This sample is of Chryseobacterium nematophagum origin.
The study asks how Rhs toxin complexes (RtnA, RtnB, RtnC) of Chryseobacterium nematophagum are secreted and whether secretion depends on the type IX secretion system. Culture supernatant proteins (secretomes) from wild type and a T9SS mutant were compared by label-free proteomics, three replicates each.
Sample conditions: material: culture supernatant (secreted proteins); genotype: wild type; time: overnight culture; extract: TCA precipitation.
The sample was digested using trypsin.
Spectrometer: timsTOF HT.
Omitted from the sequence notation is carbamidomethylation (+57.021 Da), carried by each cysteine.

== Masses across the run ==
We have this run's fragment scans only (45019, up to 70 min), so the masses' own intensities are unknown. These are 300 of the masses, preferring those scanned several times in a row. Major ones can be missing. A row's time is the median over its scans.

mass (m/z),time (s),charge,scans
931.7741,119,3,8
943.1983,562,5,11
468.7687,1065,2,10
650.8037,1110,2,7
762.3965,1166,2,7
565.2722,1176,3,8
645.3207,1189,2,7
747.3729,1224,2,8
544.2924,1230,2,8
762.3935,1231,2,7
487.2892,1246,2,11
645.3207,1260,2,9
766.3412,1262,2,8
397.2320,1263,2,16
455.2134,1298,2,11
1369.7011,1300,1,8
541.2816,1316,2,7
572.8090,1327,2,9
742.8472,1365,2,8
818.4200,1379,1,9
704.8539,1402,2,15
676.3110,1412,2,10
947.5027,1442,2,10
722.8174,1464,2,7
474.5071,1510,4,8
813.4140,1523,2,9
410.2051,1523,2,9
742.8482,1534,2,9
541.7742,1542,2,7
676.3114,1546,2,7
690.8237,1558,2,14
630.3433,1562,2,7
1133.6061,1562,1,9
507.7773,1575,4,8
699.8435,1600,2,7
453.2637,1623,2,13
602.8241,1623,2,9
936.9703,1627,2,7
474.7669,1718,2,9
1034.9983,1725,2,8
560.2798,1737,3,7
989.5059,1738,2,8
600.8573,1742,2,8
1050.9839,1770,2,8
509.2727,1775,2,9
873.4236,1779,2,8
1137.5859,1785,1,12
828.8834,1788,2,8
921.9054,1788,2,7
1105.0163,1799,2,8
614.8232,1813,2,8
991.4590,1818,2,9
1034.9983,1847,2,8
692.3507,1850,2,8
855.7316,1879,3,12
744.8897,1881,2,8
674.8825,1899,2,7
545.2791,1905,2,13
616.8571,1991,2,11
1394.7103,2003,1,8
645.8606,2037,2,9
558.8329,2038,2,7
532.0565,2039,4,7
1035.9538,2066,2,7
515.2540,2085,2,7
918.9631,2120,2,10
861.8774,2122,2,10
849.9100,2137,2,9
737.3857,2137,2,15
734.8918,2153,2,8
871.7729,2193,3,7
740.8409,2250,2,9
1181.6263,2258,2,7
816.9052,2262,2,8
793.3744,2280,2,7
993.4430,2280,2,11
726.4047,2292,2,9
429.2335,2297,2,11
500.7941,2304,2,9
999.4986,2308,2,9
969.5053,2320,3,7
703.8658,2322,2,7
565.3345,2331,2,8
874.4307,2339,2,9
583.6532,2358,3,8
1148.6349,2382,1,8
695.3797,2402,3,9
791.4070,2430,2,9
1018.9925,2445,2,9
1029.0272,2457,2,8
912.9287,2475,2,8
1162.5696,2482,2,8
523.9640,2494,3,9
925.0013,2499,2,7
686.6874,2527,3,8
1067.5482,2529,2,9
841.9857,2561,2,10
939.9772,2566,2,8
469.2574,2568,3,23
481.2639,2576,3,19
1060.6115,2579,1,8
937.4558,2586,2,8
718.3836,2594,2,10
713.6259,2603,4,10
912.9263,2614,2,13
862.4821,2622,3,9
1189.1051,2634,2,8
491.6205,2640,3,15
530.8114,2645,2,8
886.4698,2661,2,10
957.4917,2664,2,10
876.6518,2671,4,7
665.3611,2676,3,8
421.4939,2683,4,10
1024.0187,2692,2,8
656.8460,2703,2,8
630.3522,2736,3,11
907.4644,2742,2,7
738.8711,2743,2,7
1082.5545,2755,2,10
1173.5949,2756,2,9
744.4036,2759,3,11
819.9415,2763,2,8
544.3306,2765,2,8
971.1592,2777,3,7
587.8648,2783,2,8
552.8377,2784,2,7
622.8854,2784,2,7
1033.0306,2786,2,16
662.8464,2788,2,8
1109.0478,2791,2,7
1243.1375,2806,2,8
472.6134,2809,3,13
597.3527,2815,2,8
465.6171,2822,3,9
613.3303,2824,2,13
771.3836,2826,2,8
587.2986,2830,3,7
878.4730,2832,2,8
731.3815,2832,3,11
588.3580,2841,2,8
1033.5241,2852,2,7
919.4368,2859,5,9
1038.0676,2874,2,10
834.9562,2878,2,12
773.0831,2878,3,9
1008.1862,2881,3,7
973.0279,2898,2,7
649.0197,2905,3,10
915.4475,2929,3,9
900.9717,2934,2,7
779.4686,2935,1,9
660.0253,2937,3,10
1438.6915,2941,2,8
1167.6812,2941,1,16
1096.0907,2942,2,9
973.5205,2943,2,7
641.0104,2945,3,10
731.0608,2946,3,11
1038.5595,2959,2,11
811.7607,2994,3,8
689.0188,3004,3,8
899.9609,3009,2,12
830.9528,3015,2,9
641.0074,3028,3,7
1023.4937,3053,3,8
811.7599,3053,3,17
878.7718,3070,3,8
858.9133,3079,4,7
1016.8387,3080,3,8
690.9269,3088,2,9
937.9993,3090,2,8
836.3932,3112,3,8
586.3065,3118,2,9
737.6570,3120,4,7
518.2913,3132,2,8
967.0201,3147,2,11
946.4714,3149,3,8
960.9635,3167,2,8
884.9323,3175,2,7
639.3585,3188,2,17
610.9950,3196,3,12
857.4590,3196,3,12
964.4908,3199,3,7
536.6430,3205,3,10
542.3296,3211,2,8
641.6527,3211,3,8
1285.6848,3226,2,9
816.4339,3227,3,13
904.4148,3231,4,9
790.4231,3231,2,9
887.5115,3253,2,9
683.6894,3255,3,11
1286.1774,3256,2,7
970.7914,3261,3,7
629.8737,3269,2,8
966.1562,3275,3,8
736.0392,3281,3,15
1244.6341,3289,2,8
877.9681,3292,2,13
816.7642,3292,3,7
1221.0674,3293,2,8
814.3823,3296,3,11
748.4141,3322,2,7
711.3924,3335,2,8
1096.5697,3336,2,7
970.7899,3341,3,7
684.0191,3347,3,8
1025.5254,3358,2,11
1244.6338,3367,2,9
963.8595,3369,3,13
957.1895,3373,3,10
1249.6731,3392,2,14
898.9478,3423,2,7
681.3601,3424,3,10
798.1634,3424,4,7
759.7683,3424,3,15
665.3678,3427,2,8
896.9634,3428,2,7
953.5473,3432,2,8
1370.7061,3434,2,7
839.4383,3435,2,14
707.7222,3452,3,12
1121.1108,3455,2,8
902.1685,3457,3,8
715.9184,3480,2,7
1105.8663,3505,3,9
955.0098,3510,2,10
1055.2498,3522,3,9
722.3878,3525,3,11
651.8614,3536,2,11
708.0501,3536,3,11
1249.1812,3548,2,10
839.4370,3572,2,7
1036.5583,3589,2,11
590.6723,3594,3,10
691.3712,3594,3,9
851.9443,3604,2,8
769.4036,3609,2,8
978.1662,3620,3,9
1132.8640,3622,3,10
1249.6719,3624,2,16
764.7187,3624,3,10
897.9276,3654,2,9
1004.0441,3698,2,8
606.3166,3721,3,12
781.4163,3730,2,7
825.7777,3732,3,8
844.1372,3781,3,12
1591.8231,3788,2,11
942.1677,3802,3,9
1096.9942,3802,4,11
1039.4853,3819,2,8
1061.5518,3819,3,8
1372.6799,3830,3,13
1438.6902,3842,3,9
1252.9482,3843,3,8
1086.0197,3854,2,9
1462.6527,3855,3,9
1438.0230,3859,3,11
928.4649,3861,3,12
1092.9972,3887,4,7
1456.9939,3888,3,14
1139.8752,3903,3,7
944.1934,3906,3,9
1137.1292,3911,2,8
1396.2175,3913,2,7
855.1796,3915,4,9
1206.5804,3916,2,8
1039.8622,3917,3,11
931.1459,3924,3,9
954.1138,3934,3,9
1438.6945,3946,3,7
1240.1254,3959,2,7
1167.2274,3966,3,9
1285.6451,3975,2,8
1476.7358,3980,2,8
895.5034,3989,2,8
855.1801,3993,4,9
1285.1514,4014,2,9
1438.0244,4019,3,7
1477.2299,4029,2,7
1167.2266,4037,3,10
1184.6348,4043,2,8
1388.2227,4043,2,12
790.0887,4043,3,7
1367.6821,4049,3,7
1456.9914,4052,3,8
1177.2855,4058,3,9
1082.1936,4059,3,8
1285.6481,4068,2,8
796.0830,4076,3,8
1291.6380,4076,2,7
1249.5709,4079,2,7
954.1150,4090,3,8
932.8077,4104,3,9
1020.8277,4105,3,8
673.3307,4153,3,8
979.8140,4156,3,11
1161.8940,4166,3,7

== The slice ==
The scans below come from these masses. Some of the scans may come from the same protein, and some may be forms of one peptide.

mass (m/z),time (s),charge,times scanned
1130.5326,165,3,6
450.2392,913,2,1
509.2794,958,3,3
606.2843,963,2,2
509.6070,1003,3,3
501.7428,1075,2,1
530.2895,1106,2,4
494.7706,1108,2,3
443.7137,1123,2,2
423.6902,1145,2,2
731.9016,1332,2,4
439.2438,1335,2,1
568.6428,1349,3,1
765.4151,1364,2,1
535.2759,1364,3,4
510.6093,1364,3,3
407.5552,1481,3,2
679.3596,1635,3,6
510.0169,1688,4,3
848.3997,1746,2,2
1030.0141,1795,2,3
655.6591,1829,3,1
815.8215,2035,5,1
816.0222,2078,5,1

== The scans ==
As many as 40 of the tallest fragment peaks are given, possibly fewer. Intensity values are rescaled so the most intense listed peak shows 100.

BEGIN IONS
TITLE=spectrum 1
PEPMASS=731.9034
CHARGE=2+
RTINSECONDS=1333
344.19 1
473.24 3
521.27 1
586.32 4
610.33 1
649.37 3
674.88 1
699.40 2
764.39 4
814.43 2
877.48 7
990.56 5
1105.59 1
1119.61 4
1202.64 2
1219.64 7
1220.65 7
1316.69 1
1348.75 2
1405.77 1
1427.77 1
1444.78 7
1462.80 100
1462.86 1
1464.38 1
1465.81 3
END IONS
Interpretation: GGKTEIIDKYNPK 99%
Source protein: RHS repeat-associated core domain-containing protein (D1632_15395, A0A3M7L9P9)
Identified fragments:
521.27 y4
649.37 y5
764.39 y6
877.48 y7
990.56 y8
1119.61 y9
1220.65 y10
1348.75 y11
674.88 y11++
1405.77 y12
344.19 b4
473.24 b5
586.32 b6
699.40 b7
814.43 b8
1105.59 b10
1219.64 b11
1316.69 b12
1202.64 y10-H2O
1462.80 p

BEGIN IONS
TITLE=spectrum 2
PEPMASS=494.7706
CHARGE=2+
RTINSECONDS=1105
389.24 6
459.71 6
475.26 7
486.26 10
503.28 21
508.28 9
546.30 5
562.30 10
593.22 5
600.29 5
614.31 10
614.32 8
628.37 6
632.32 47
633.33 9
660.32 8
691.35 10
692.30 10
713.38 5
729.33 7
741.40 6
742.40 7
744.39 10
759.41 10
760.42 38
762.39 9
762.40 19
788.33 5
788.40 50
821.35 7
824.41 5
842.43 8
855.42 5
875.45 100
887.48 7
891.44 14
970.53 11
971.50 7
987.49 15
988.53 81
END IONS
Interpretation: IDKEGGLEK 99%
Source protein: RHS repeat-associated core domain-containing protein (D1632_15395, A0A3M7L9P9)
Identified fragments:
389.24 y3
503.28 y5
632.32 y6
760.42 y7
875.45 y8
486.26 b4
600.29 b6
713.38 b7
842.43 b8
614.31 y6-H2O
742.40 y7-H2O
824.41 b8-H2O
988.53 p

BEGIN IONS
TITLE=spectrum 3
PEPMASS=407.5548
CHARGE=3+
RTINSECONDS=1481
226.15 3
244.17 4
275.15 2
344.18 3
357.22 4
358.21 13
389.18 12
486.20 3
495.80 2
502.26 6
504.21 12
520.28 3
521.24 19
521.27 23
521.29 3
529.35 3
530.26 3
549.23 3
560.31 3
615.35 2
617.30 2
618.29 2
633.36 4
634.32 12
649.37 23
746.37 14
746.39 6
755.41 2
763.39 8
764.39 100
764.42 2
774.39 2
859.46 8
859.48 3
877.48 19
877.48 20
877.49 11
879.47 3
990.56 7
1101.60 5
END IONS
Against scan 1, this peptide measures about 242.15 Da lighter. The peaks in common include scan 1's y4, y5, y6, y7 and y8. Shifted by that mass: scan 1's b6 to 344.18 (b3 here).
Interpretation: TEIIDKYNPK 99%
Source protein: RHS repeat-associated core domain-containing protein (D1632_15395, A0A3M7L9P9)
Identified fragments:
244.17 y2
358.21 y3
521.27 y4
649.37 y5
764.39 y6
877.48 y7
990.56 y8
560.31 y9++
344.18 b3
226.15 y2-H2O
1101.60 y9-H2O
520.28 int(IDKY)
521.24 int(DKYN)

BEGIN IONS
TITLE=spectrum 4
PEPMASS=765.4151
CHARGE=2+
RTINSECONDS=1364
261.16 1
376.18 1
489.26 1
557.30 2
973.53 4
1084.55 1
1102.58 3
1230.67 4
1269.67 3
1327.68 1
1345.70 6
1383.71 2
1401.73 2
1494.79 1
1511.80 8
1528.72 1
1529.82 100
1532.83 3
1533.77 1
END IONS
Interpretation: AIDKEGGLEKLDNK 99%
Source protein: RHS repeat-associated core domain-containing protein (D1632_15395, A0A3M7L9P9)
Identified fragments:
261.16 y2
376.18 y3
489.26 y4
973.53 y9
1102.58 y10
1230.67 y11
1345.70 y12
557.30 b5
1269.67 b12
1383.71 b13
1327.68 y12-H2O
1529.82 p

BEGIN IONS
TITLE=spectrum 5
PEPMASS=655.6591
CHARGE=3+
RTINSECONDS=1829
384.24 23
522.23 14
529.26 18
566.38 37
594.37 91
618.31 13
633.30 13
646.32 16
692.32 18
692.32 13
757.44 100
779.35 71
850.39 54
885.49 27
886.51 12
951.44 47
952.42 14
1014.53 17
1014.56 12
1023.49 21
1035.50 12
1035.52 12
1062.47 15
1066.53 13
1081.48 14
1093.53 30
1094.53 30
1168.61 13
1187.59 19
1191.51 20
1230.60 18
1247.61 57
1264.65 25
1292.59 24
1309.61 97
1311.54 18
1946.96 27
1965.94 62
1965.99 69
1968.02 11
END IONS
Interpretation: LRNPIYQETASYGHMGK 99%
Source protein: S-adenosylmethionine synthase (metK, A0A3M7LEA7)
Identified fragments:
529.26 y5
692.32 y6
779.35 y7
850.39 y8
951.44 y9
384.24 b3
594.37 b5
757.44 b6
885.49 b7
1014.53 b8
1062.47 y10-H2O
1191.51 y11-NH3
1168.61 b10-H2O
566.38 a5

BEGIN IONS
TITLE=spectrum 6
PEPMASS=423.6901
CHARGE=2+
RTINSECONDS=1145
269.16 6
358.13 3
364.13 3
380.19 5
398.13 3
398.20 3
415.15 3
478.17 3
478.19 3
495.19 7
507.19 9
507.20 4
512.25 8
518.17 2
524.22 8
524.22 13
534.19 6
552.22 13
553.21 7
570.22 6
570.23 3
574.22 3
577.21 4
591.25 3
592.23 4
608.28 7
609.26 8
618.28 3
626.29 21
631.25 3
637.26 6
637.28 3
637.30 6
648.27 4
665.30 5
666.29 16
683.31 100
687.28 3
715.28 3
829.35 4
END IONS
Interpretation: YGNNEHI 99%
Source protein: RHS repeat-associated core domain-containing protein (D1632_15395, A0A3M7L9P9)
Identified fragments:
269.16 y2
398.20 y3
512.25 y4
626.29 y5
683.31 y6
715.28 b6
380.19 y3-H2O
608.28 y5-H2O
609.26 y5-NH3
665.30 y6-H2O
666.29 y6-NH3
687.28 a6
495.19 int(NNEH)

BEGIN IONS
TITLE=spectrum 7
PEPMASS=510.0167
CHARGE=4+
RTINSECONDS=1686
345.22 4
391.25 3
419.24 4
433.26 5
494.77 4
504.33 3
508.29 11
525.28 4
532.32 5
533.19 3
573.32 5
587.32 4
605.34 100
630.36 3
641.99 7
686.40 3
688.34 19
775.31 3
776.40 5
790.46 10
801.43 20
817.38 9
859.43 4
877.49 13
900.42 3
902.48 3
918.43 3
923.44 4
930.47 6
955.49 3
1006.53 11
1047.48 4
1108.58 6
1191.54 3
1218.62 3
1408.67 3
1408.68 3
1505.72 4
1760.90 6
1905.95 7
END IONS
Interpretation: IYRVPGDQ(deam)TESGKPYIGR 98%
Source protein: RHS repeat-associated core domain-containing protein (D1632_15395, A0A3M7L9P9)
Identified fragments:
345.22 y3
508.29 y4
605.34 y5
790.46 y7
877.49 y8
1006.53 y9
1408.67 y13
1505.72 y14
1760.90 y16
641.99 y17+++
433.26 b3
532.32 b4
686.40 b6
801.43 b7
930.47 b8
494.77 y9-H2O++
1218.62 y11-H2O
1905.95 y17-H2O
504.33 a4
902.48 a8
419.24 int(YRV)

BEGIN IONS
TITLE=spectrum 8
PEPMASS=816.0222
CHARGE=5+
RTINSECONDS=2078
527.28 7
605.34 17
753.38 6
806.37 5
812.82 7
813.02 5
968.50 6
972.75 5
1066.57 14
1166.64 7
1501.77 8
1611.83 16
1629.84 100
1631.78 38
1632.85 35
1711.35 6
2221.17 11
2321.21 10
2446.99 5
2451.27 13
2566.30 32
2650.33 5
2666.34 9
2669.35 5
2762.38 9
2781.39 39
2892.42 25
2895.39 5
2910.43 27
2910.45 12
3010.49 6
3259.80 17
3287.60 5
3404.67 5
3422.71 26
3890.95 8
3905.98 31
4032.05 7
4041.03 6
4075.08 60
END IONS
Interpretation: AVENIKPESVVENTN(deam)ETGKIYRVPGDQTESGKPYIGR 60% or AVENIKPESVVEN(deam)TNETGKIYRVPGDQTESGKPYIGR 10% or AVENIKPESVVENTNETGKIYRVPGDQ(deam)TESGKPYIGR 10%
Source protein: RHS repeat-associated core domain-containing protein (D1632_15395, A0A3M7L9P9)
Identified fragments (top candidate):
605.34 y5
2221.17 y20
2451.27 y22
2566.30 y23
2781.39 y25
2910.43 y26
1711.35 y31++
3905.98 y35
527.28 b5
968.50 b9
1166.64 b11
2669.35 b24
2650.33 y24-NH3
2892.42 y26-H2O
3404.67 y31-NH3

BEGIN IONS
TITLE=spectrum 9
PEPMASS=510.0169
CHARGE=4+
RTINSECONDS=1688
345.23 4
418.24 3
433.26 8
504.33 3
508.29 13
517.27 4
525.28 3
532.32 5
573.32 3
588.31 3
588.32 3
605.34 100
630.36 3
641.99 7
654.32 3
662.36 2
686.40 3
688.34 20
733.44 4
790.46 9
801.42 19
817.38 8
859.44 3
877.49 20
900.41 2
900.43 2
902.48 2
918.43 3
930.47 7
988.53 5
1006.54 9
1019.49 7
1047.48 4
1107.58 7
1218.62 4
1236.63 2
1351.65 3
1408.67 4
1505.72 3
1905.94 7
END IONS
The same precursor as scan 7 and at about the same time. Recurring here: that scan's y4, y5, y7, y8, y9, y13, y14 and y17+++.
Interpretation: IYRVPGDQ(deam)TESGKPYIGR 99%
Source protein: RHS repeat-associated core domain-containing protein (D1632_15395, A0A3M7L9P9)
Identified fragments:
345.23 y3
508.29 y4
605.34 y5
733.44 y6
790.46 y7
877.49 y8
1006.54 y9
1107.58 y10
1236.63 y11
1351.65 y12
1408.67 y13
1505.72 y14
641.99 y17+++
433.26 b3
532.32 b4
686.40 b6
801.42 b7
930.47 b8
588.31 y5-NH3
988.53 y9-H2O
1218.62 y11-H2O
1905.94 y17-H2O
504.33 a4

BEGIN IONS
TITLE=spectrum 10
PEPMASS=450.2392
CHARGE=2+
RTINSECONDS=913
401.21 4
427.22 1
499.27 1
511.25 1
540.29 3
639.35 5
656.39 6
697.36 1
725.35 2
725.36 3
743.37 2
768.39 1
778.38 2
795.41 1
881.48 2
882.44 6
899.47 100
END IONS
Interpretation: NEVRPER 99%
Source protein: RHS repeat-associated core domain-containing protein (D1632_15395, A0A3M7L9P9)
Identified fragments:
401.21 y3
656.39 y5
499.27 b4
725.36 b6
540.29 y4-NH3
639.35 y5-NH3
768.39 y6-NH3
697.36 a6
899.47 p

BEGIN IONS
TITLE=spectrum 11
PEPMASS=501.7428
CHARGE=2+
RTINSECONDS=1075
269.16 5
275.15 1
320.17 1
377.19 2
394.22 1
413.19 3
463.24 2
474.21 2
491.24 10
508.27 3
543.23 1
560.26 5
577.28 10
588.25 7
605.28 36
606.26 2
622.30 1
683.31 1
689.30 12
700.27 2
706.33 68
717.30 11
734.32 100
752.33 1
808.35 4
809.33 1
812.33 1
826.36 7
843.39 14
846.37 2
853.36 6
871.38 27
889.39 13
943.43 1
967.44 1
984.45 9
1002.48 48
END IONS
Against scan 6, the neutral mass is about 156.11 Da heavier. The peaks in common include scan 6's y2 and y6. Moved by the same mass: scan 6's b6 to 871.38 (b7 here).
Interpretation: RYGNNEHI 99%
Source protein: RHS repeat-associated core domain-containing protein (D1632_15395, A0A3M7L9P9)
Identified fragments:
269.16 y2
683.31 y6
846.37 y7
320.17 b2
377.19 b3
491.24 b4
605.28 b5
734.32 b6
871.38 b7
474.21 b4-NH3
588.25 b5-NH3
717.30 b6-NH3
463.24 a4
577.28 a5
706.33 a6
843.39 a7
1002.48 p

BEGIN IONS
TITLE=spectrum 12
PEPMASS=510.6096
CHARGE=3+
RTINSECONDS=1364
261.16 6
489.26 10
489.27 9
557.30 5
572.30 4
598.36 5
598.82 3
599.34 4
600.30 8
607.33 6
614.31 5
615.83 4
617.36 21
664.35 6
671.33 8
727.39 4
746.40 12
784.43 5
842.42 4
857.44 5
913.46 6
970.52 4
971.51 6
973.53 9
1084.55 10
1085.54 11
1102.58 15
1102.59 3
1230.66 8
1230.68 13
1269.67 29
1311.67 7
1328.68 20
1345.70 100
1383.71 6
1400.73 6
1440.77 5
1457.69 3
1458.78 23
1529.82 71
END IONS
The same neutral mass as scan 4, in a different charge state and at about the same time. The peaks in common include scan 4's b12, b13, y2, y4, y9, y10, y11 and y12.
Interpretation: AIDKEGGLEKLDNK 99%
Source protein: RHS repeat-associated core domain-containing protein (D1632_15395, A0A3M7L9P9)
Identified fragments:
261.16 y2
489.26 y4
617.36 y5
746.40 y6
973.53 y9
1102.58 y10
1230.66 y11
615.83 y11++
1345.70 y12
1458.78 y13
557.30 b5
614.31 b6
671.33 b7
784.43 b8
913.46 b9
1269.67 b12
1383.71 b13
599.34 y5-H2O
1084.55 y10-H2O
1085.54 y10-NH3
607.33 y11-NH3++
1328.68 y12-NH3
664.35 y12-H2O++
1440.77 y13-H2O
1529.82 p

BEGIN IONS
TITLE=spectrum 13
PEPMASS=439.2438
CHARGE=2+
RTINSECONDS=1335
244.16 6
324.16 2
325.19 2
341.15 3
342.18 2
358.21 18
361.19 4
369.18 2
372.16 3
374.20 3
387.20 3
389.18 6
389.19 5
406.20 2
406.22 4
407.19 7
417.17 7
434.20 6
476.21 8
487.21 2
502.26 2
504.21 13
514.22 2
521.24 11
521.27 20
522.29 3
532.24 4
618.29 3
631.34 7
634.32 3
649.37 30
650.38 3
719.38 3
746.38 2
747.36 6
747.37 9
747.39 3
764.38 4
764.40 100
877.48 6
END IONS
Compared with scan 3, the neutral mass is about 343.17 Da lighter. The peaks in common include that scan's y2, y3, y4, y5 and y6.
Interpretation: IDKYNPK 99%
Source protein: RHS repeat-associated core domain-containing protein (D1632_15395, A0A3M7L9P9)
Identified fragments:
244.16 y2
358.21 y3
521.27 y4
649.37 y5
325.19 y5++
764.40 y6
634.32 b5
746.38 y6-H2O
747.37 y6-NH3
502.26 b4-H2O
877.48 p
407.19 int(DKY)
521.24 int(DKYN)

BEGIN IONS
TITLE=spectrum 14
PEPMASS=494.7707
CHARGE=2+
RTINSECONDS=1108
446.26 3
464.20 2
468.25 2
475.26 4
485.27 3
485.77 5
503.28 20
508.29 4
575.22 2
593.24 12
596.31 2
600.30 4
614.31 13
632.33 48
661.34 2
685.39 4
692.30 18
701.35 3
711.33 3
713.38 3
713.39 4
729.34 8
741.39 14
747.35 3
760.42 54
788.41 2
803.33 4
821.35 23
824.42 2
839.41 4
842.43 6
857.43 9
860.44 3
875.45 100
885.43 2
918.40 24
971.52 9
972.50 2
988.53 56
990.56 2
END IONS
The same precursor as scan 2 and at about the same time. Recurring here: scan 2's b6, b7, b8, y5, y6, y7 and y8.
Interpretation: IDKEGGLEK 99%
Source protein: RHS repeat-associated core domain-containing protein (D1632_15395, A0A3M7L9P9)
Identified fragments:
446.26 y4
503.28 y5
632.33 y6
760.42 y7
875.45 y8
600.30 b6
713.39 b7
842.43 b8
485.27 y5-H2O
614.31 y6-H2O
857.43 y8-H2O
468.25 b4-H2O
824.42 b8-H2O
685.39 a7
485.77 p-H2O++
988.53 p

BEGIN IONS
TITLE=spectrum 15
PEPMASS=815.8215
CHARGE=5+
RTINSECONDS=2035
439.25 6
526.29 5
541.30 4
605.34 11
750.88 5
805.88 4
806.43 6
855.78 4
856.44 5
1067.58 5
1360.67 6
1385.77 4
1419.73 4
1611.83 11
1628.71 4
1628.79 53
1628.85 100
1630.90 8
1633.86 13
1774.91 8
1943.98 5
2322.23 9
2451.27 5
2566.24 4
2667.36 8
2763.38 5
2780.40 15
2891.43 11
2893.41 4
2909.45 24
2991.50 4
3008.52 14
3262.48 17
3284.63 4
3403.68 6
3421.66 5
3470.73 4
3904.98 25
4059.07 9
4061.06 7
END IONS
Interpretation: AVENIKPESVVENTNETGKIYRVPGDQTESGKPYIGR 90%
Source protein: RHS repeat-associated core domain-containing protein (D1632_15395, A0A3M7L9P9)
Identified fragments:
605.34 y5
439.25 y8++
2322.23 y21
2451.27 y22
855.78 y23+++
2780.40 y25
2909.45 y26
3008.52 y27
1774.91 y32++
3904.98 y35
1067.58 b10
3470.73 b32
2763.38 y25-NH3
2891.43 y26-H2O
2991.50 y27-NH3
3403.68 y31-NH3
1943.98 y35-H2O++

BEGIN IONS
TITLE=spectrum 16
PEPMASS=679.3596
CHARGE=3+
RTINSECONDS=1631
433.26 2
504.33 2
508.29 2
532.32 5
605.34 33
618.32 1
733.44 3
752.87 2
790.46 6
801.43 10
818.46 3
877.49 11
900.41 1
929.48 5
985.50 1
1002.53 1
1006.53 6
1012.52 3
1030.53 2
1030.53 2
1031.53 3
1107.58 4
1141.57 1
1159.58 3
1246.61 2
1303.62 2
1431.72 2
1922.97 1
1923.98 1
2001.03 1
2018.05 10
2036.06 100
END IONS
Compared with scan 7, this peptide measures about 0.98 Da lighter. Shared peaks include scan 7's b3, b4, b7, y4, y5, y7, y8 and y9. Shifted by that mass: that scan's b8 to 929.48.
Interpretation: IYRVPGDQTESGKPYIGR 99%
Source protein: RHS repeat-associated core domain-containing protein (D1632_15395, A0A3M7L9P9)
Identified fragments:
508.29 y4
605.34 y5
733.44 y6
790.46 y7
877.49 y8
1006.53 y9
1107.58 y10
618.32 y11++
752.87 y14++
1922.97 y17
433.26 b3
532.32 b4
801.43 b7
929.48 b8
1030.53 b9
1159.58 b10
1246.61 b11
1303.62 b12
1431.72 b13
1012.52 b9-H2O
1141.57 b10-H2O
504.33 a4
1002.53 a9
2036.06 p
1031.53 b9 13C
1923.98 y17 13C

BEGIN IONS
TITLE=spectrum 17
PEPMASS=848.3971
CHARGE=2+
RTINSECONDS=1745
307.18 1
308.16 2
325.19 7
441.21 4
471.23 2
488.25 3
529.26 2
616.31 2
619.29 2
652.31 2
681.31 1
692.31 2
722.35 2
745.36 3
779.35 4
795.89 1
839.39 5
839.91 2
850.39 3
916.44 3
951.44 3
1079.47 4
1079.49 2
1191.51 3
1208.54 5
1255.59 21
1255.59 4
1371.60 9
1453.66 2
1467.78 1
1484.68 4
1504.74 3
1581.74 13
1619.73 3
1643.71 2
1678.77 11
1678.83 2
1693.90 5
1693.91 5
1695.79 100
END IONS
Relative to scan 5, this peptide measures about 269.18 Da lighter. The peaks in common include that scan's y5, y6, y7, y8 and y9. Shifted by that mass: that scan's b6 to 488.25 (b4 here), b7 to 616.31 (b5 here), b8 to 745.36 (b6 here).
Interpretation: NPIYQETASYGHMGK 99%
Source protein: S-adenosylmethionine synthase (metK, A0A3M7LEA7)
Identified fragments:
529.26 y5
692.31 y6
779.35 y7
850.39 y8
951.44 y9
1208.54 y11
1371.60 y12
1484.68 y13
1581.74 y14
325.19 b3
488.25 b4
616.31 b5
745.36 b6
681.31 b12++
1191.51 y11-NH3
307.18 b3-H2O
308.16 b3-NH3
471.23 b4-NH3
839.39 p-H2O++
1695.79 p

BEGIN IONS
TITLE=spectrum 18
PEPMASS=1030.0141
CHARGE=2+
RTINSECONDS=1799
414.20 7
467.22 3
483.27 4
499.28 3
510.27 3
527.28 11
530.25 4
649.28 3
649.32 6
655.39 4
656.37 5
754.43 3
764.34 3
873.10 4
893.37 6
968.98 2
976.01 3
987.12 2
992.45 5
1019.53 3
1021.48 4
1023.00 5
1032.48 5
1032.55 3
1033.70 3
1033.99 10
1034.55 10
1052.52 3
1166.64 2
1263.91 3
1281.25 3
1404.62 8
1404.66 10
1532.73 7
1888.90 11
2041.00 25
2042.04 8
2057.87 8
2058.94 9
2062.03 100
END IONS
Compared with scan 15, this peptide measures about 2016.06 Da lighter. Shifted by that mass: scan 15's y25 to 764.34 (y7 here), y26 to 893.37 (y8 here), y27 to 992.45 (y9 here), y35 to 1888.90 (y17 here).
Interpretation: AVENIKPESVVEN(deam)TNETGK 80% or AVENIKPESVVENTN(deam)ETGK 5%
Source protein: RHS repeat-associated core domain-containing protein (D1632_15395, A0A3M7L9P9)
Identified fragments (top candidate):
649.32 y6
764.34 y7
893.37 y8
992.45 y9
1404.66 y13
1532.73 y14
1888.90 y17
414.20 b4
527.28 b5
655.39 b6
1166.64 b11
530.25 y5-H2O
499.28 a5

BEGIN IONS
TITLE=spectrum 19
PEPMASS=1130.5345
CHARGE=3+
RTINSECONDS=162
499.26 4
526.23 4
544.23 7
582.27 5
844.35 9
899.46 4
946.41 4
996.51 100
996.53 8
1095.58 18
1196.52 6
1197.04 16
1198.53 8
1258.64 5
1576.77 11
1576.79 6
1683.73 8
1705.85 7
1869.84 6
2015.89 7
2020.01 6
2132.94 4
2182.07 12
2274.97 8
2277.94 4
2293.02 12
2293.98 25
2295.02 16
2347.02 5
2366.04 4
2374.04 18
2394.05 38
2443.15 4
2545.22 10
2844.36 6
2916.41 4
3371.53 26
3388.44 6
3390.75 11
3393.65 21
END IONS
Interpretation: none found
Seems to contain ions of: ETQNANWTNFYSNIQGFNYVPGYEYVLR (3+, m/z 1129.86): b5 544.23, y7 899.46, y8 996.51, y9 1095.58, y13 1576.77, b14 1683.73, b17 2015.89, y18 2182.07

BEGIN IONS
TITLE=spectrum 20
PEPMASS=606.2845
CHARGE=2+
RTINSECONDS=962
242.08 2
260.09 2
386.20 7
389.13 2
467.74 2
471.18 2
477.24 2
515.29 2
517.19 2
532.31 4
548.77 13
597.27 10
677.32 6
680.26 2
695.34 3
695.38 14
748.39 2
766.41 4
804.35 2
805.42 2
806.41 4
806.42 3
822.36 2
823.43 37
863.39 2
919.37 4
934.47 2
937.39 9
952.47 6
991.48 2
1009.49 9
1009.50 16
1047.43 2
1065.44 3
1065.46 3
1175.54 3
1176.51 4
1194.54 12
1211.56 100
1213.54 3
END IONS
Interpretation: N(deam)SGEGAYKEQK 99%
Source protein: RHS repeat-associated core domain-containing protein (D1632_15395, A0A3M7L9P9)
Identified fragments:
532.31 y4
695.38 y5
766.41 y6
823.43 y7
952.47 y8
1009.50 y9
548.77 y10++
260.09 b3
389.13 b4
517.19 b6
680.26 b7
937.39 b9
1065.44 b10
386.20 y3-H2O
515.29 y4-NH3
748.39 y6-H2O
805.42 y7-H2O
806.41 y7-NH3
934.47 y8-H2O
467.74 y8-H2O++
991.48 y9-H2O
242.08 b3-H2O
919.37 b9-H2O
1047.43 b10-H2O
597.27 p-H2O++
1211.56 p

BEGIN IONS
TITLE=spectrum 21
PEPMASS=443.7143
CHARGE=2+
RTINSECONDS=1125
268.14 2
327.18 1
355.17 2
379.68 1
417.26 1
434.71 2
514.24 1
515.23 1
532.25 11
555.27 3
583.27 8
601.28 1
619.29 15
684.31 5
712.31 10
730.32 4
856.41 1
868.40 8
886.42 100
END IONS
Interpretation: (pyro)-QRSPMER 99%
Source protein: RHS repeat-associated core domain-containing protein (D1632_15395, A0A3M7L9P9)
Identified fragments:
532.25 y4
619.29 y5
268.14 b2
355.17 b3
583.27 b5
712.31 b6
514.24 y4-H2O
515.23 y4-NH3
601.28 y5-H2O
379.68 y6-NH3++
327.18 a3
555.27 a5
684.31 a6
434.71 p-H2O++
886.42 p

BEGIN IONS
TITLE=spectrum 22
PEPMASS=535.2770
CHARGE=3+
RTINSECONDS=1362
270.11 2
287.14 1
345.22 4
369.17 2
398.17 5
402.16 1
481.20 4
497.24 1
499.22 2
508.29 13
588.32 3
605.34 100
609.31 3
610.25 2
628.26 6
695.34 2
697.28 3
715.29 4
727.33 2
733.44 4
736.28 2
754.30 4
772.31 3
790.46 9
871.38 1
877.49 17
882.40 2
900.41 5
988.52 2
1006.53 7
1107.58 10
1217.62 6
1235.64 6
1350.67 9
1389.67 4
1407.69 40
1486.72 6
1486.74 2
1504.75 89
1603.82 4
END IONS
Relative to scan 16, the neutral mass is about 432.25 Da lighter. The peaks in common include scan 16's y4, y5, y6, y7, y8, y9 and y10. Moved by the same mass: that scan's b10 to 727.33 (b7 here), b12 to 871.38 (b9 here).
Interpretation: VPGDQTESGKPYIGR 99%
Source protein: RHS repeat-associated core domain-containing protein (D1632_15395, A0A3M7L9P9)
Identified fragments:
345.22 y3
508.29 y4
605.34 y5
733.44 y6
790.46 y7
877.49 y8
1006.53 y9
1107.58 y10
1235.64 y11
1350.67 y12
1407.69 y13
1504.75 y14
727.33 b7
871.38 b9
588.32 y5-NH3
988.52 y9-H2O
1389.67 y13-H2O
695.34 y13-H2O++
1486.72 y14-H2O
1603.82 p
270.11 int(PGD)
398.17 int(PGDQ)
499.22 int(PGDQT)
628.26 int(PGDQTE)

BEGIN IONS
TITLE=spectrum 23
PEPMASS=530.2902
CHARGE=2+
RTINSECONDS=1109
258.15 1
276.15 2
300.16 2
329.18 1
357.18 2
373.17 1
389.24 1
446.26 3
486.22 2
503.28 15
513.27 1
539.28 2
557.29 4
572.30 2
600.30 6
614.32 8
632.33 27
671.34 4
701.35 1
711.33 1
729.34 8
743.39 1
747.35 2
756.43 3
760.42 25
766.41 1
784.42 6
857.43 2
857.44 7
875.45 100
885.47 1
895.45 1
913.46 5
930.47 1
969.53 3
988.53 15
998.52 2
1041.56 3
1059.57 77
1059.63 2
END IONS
Against scan 14, the neutral mass is about 71.04 Da heavier. Shared peaks include that scan's y4, y5, y6, y7 and y8. Moved by the same mass: that scan's b6 to 671.34 (b7 here), b7 to 784.42 (b8 here), b8 to 913.46 (b9 here).
Interpretation: AIDKEGGLEK 99%
Source protein: RHS repeat-associated core domain-containing protein (D1632_15395, A0A3M7L9P9)
Identified fragments:
276.15 y2
389.24 y3
446.26 y4
503.28 y5
632.33 y6
760.42 y7
875.45 y8
988.53 y9
300.16 b3
557.29 b5
614.32 b6
671.34 b7
784.42 b8
913.46 b9
258.15 y2-H2O
743.39 y7-NH3
857.44 y8-H2O
539.28 b5-H2O
766.41 b8-H2O
895.45 b9-H2O
756.43 a8
885.47 a9
1059.57 p
357.18 int(EGGL)
373.17 int(DKE)

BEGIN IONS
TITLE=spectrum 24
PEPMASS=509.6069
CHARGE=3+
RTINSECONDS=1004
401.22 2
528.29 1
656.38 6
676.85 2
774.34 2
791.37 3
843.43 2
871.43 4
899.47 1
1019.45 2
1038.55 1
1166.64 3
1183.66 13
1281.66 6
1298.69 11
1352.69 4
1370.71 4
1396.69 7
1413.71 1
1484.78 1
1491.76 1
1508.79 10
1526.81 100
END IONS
Compared with scan 10, this peptide measures about 627.34 Da heavier. The peaks in common include scan 10's y3 and y5. Moved by the same mass: scan 10's b6 to 1352.69 (b11 here).
Interpretation: LDN(deam)KRNEVRPER 99%
Source protein: RHS repeat-associated core domain-containing protein (D1632_15395, A0A3M7L9P9)
Identified fragments:
401.22 y3
656.38 y5
899.47 y7
528.29 y8++
1183.66 y9
1298.69 y10
1413.71 y11
871.43 b7
1352.69 b11
676.85 b11++
1038.55 y8-NH3
1166.64 y9-NH3
1281.66 y10-NH3
1396.69 y11-NH3
843.43 a7
1526.81 p

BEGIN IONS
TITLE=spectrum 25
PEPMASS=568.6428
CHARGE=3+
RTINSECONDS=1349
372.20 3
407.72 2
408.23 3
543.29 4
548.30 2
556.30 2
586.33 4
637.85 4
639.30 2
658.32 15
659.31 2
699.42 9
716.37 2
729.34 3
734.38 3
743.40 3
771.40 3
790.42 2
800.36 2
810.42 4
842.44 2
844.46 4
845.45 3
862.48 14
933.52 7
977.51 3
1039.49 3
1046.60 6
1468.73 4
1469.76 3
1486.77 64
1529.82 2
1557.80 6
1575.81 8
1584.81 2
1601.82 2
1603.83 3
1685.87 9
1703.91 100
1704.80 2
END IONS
Interpretation: REEKDIAYLRPDAK 99%
Source protein: S-adenosylmethionine synthase (metK, A0A3M7LEA7)
Identified fragments:
586.33 y5
699.42 y6
862.48 y7
933.52 y8
1046.60 y9
543.29 b4
658.32 b5
771.40 b6
842.44 b7
637.85 b10++
1486.77 b12
1557.80 b13
845.45 y7-NH3
1529.82 a13
1703.91 p

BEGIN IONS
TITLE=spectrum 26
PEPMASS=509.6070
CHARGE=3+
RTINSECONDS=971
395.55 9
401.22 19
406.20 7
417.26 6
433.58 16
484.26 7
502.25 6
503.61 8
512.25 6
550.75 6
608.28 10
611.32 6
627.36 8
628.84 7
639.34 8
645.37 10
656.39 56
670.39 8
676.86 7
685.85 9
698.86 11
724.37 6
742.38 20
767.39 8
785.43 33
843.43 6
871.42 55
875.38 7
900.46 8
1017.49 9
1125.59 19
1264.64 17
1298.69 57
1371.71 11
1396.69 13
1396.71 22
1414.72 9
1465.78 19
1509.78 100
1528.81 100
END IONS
Same precursor as scan 24. A modification may sit on another residue here, which would move the fragments between the two sites. The peaks in common include that scan's b7, b11++, y3, y5 and y10.
Interpretation: LDNKRN(deam)EVRPER 98%
Source protein: RHS repeat-associated core domain-containing protein (D1632_15395, A0A3M7L9P9)
Identified fragments:
401.22 y3
656.39 y5
785.43 y6
900.46 y7
395.55 y9+++
1298.69 y10
627.36 b5
742.38 b6
871.42 b7
676.86 b11++
1396.69 y11-NH3
698.86 y11-NH3++
724.37 b6-H2O
843.43 a7
503.61 p-H2O+++

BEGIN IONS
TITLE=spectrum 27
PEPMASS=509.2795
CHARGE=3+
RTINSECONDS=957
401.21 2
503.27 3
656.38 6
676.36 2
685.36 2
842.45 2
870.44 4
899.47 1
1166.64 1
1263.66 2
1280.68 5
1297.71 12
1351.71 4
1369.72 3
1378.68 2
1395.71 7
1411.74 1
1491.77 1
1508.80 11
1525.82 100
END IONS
Compared with scan 24, this peptide measures about 0.98 Da lighter. The peaks in common include scan 24's y3, y5 and y7. Moved by the same mass, divided by the ion's charge: scan 24's b7 to 870.44, b11 to 1351.71, b11++ to 676.36, y10 to 1297.71.
Interpretation: LDNKRNEVRPER 90%
Source protein: RHS repeat-associated core domain-containing protein (D1632_15395, A0A3M7L9P9)
Identified fragments:
401.21 y3
656.38 y5
899.47 y7
1297.71 y10
870.44 b7
1351.71 b11
676.36 b11++
1166.64 y9-NH3
1280.68 y10-NH3
1395.71 y11-NH3
503.27 p-H2O+++
1525.82 p

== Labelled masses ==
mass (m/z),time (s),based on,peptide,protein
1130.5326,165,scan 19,no label,-
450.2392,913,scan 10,NEVRPER,RHS repeat-associated core domain-containing protein (A0A3M7L9P9)
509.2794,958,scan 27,LDNKRNEVRPER,RHS repeat-associated core domain-containing protein (A0A3M7L9P9)
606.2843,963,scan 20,N(deam)SGEGAYKEQK,RHS repeat-associated core domain-containing protein (A0A3M7L9P9)
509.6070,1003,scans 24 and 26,LDN(deam)KRNEVRPER,RHS repeat-associated core domain-containing protein (A0A3M7L9P9)
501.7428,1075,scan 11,RYGNNEHI,RHS repeat-associated core domain-containing protein (A0A3M7L9P9)
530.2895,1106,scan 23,AIDKEGGLEK,RHS repeat-associated core domain-containing protein (A0A3M7L9P9)
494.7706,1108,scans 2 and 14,IDKEGGLEK,RHS repeat-associated core domain-containing protein (A0A3M7L9P9)
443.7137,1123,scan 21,(pyro)-QRSPMER,RHS repeat-associated core domain-containing protein (A0A3M7L9P9)
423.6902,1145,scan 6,YGNNEHI,RHS repeat-associated core domain-containing protein (A0A3M7L9P9)
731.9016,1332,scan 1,GGKTEIIDKYNPK,RHS repeat-associated core domain-containing protein (A0A3M7L9P9)
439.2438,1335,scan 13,IDKYNPK,RHS repeat-associated core domain-containing protein (A0A3M7L9P9)
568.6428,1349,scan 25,REEKDIAYLRPDAK,metK
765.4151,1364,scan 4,AIDKEGGLEKLDNK,RHS repeat-associated core domain-containing protein (A0A3M7L9P9)
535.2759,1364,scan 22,VPGDQTESGKPYIGR,RHS repeat-associated core domain-containing protein (A0A3M7L9P9)
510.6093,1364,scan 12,AIDKEGGLEKLDNK,RHS repeat-associated core domain-containing protein (A0A3M7L9P9)
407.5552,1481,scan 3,TEIIDKYNPK,RHS repeat-associated core domain-containing protein (A0A3M7L9P9)
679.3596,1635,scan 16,IYRVPGDQTESGKPYIGR,RHS repeat-associated core domain-containing protein (A0A3M7L9P9)
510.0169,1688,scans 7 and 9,IYRVPGDQ(deam)TESGKPYIGR,RHS repeat-associated core domain-containing protein (A0A3M7L9P9)
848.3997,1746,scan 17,NPIYQETASYGHMGK,metK
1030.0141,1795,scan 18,AVENIKPESVVEN(deam)TNETGK (site uncertain),RHS repeat-associated core domain-containing protein (A0A3M7L9P9)
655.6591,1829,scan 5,LRNPIYQETASYGHMGK,metK
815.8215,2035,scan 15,AVENIKPESVVENTNETGKIYRVPGDQTESGKPYIGR,RHS repeat-associated core domain-containing protein (A0A3M7L9P9)
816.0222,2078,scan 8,AVENIKPESVVENTN(deam)ETGKIYRVPGDQTESGKPYIGR (site uncertain),RHS repeat-associated core domain-containing protein (A0A3M7L9P9)

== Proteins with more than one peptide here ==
- Scans 1, 2, 3, 4, 6, 7, 8, 9, 10, 11, 12, 13, 14, 15, 16, 18, 20, 21, 22, 23, 24, 26 and 27: 16 peptides of RHS repeat-associated core domain-containing protein (D1632_15395, A0A3M7L9P9). These scans cover residues 982-1018, 1021-1027, 1038-1083 and 1090-1097 of its 1097 residues.
- Scans 5, 17 and 25: 3 peptides of S-adenosylmethionine synthase (metK, A0A3M7LEA7). These scans cover residues 161-174 and 368-384 of its 426 residues.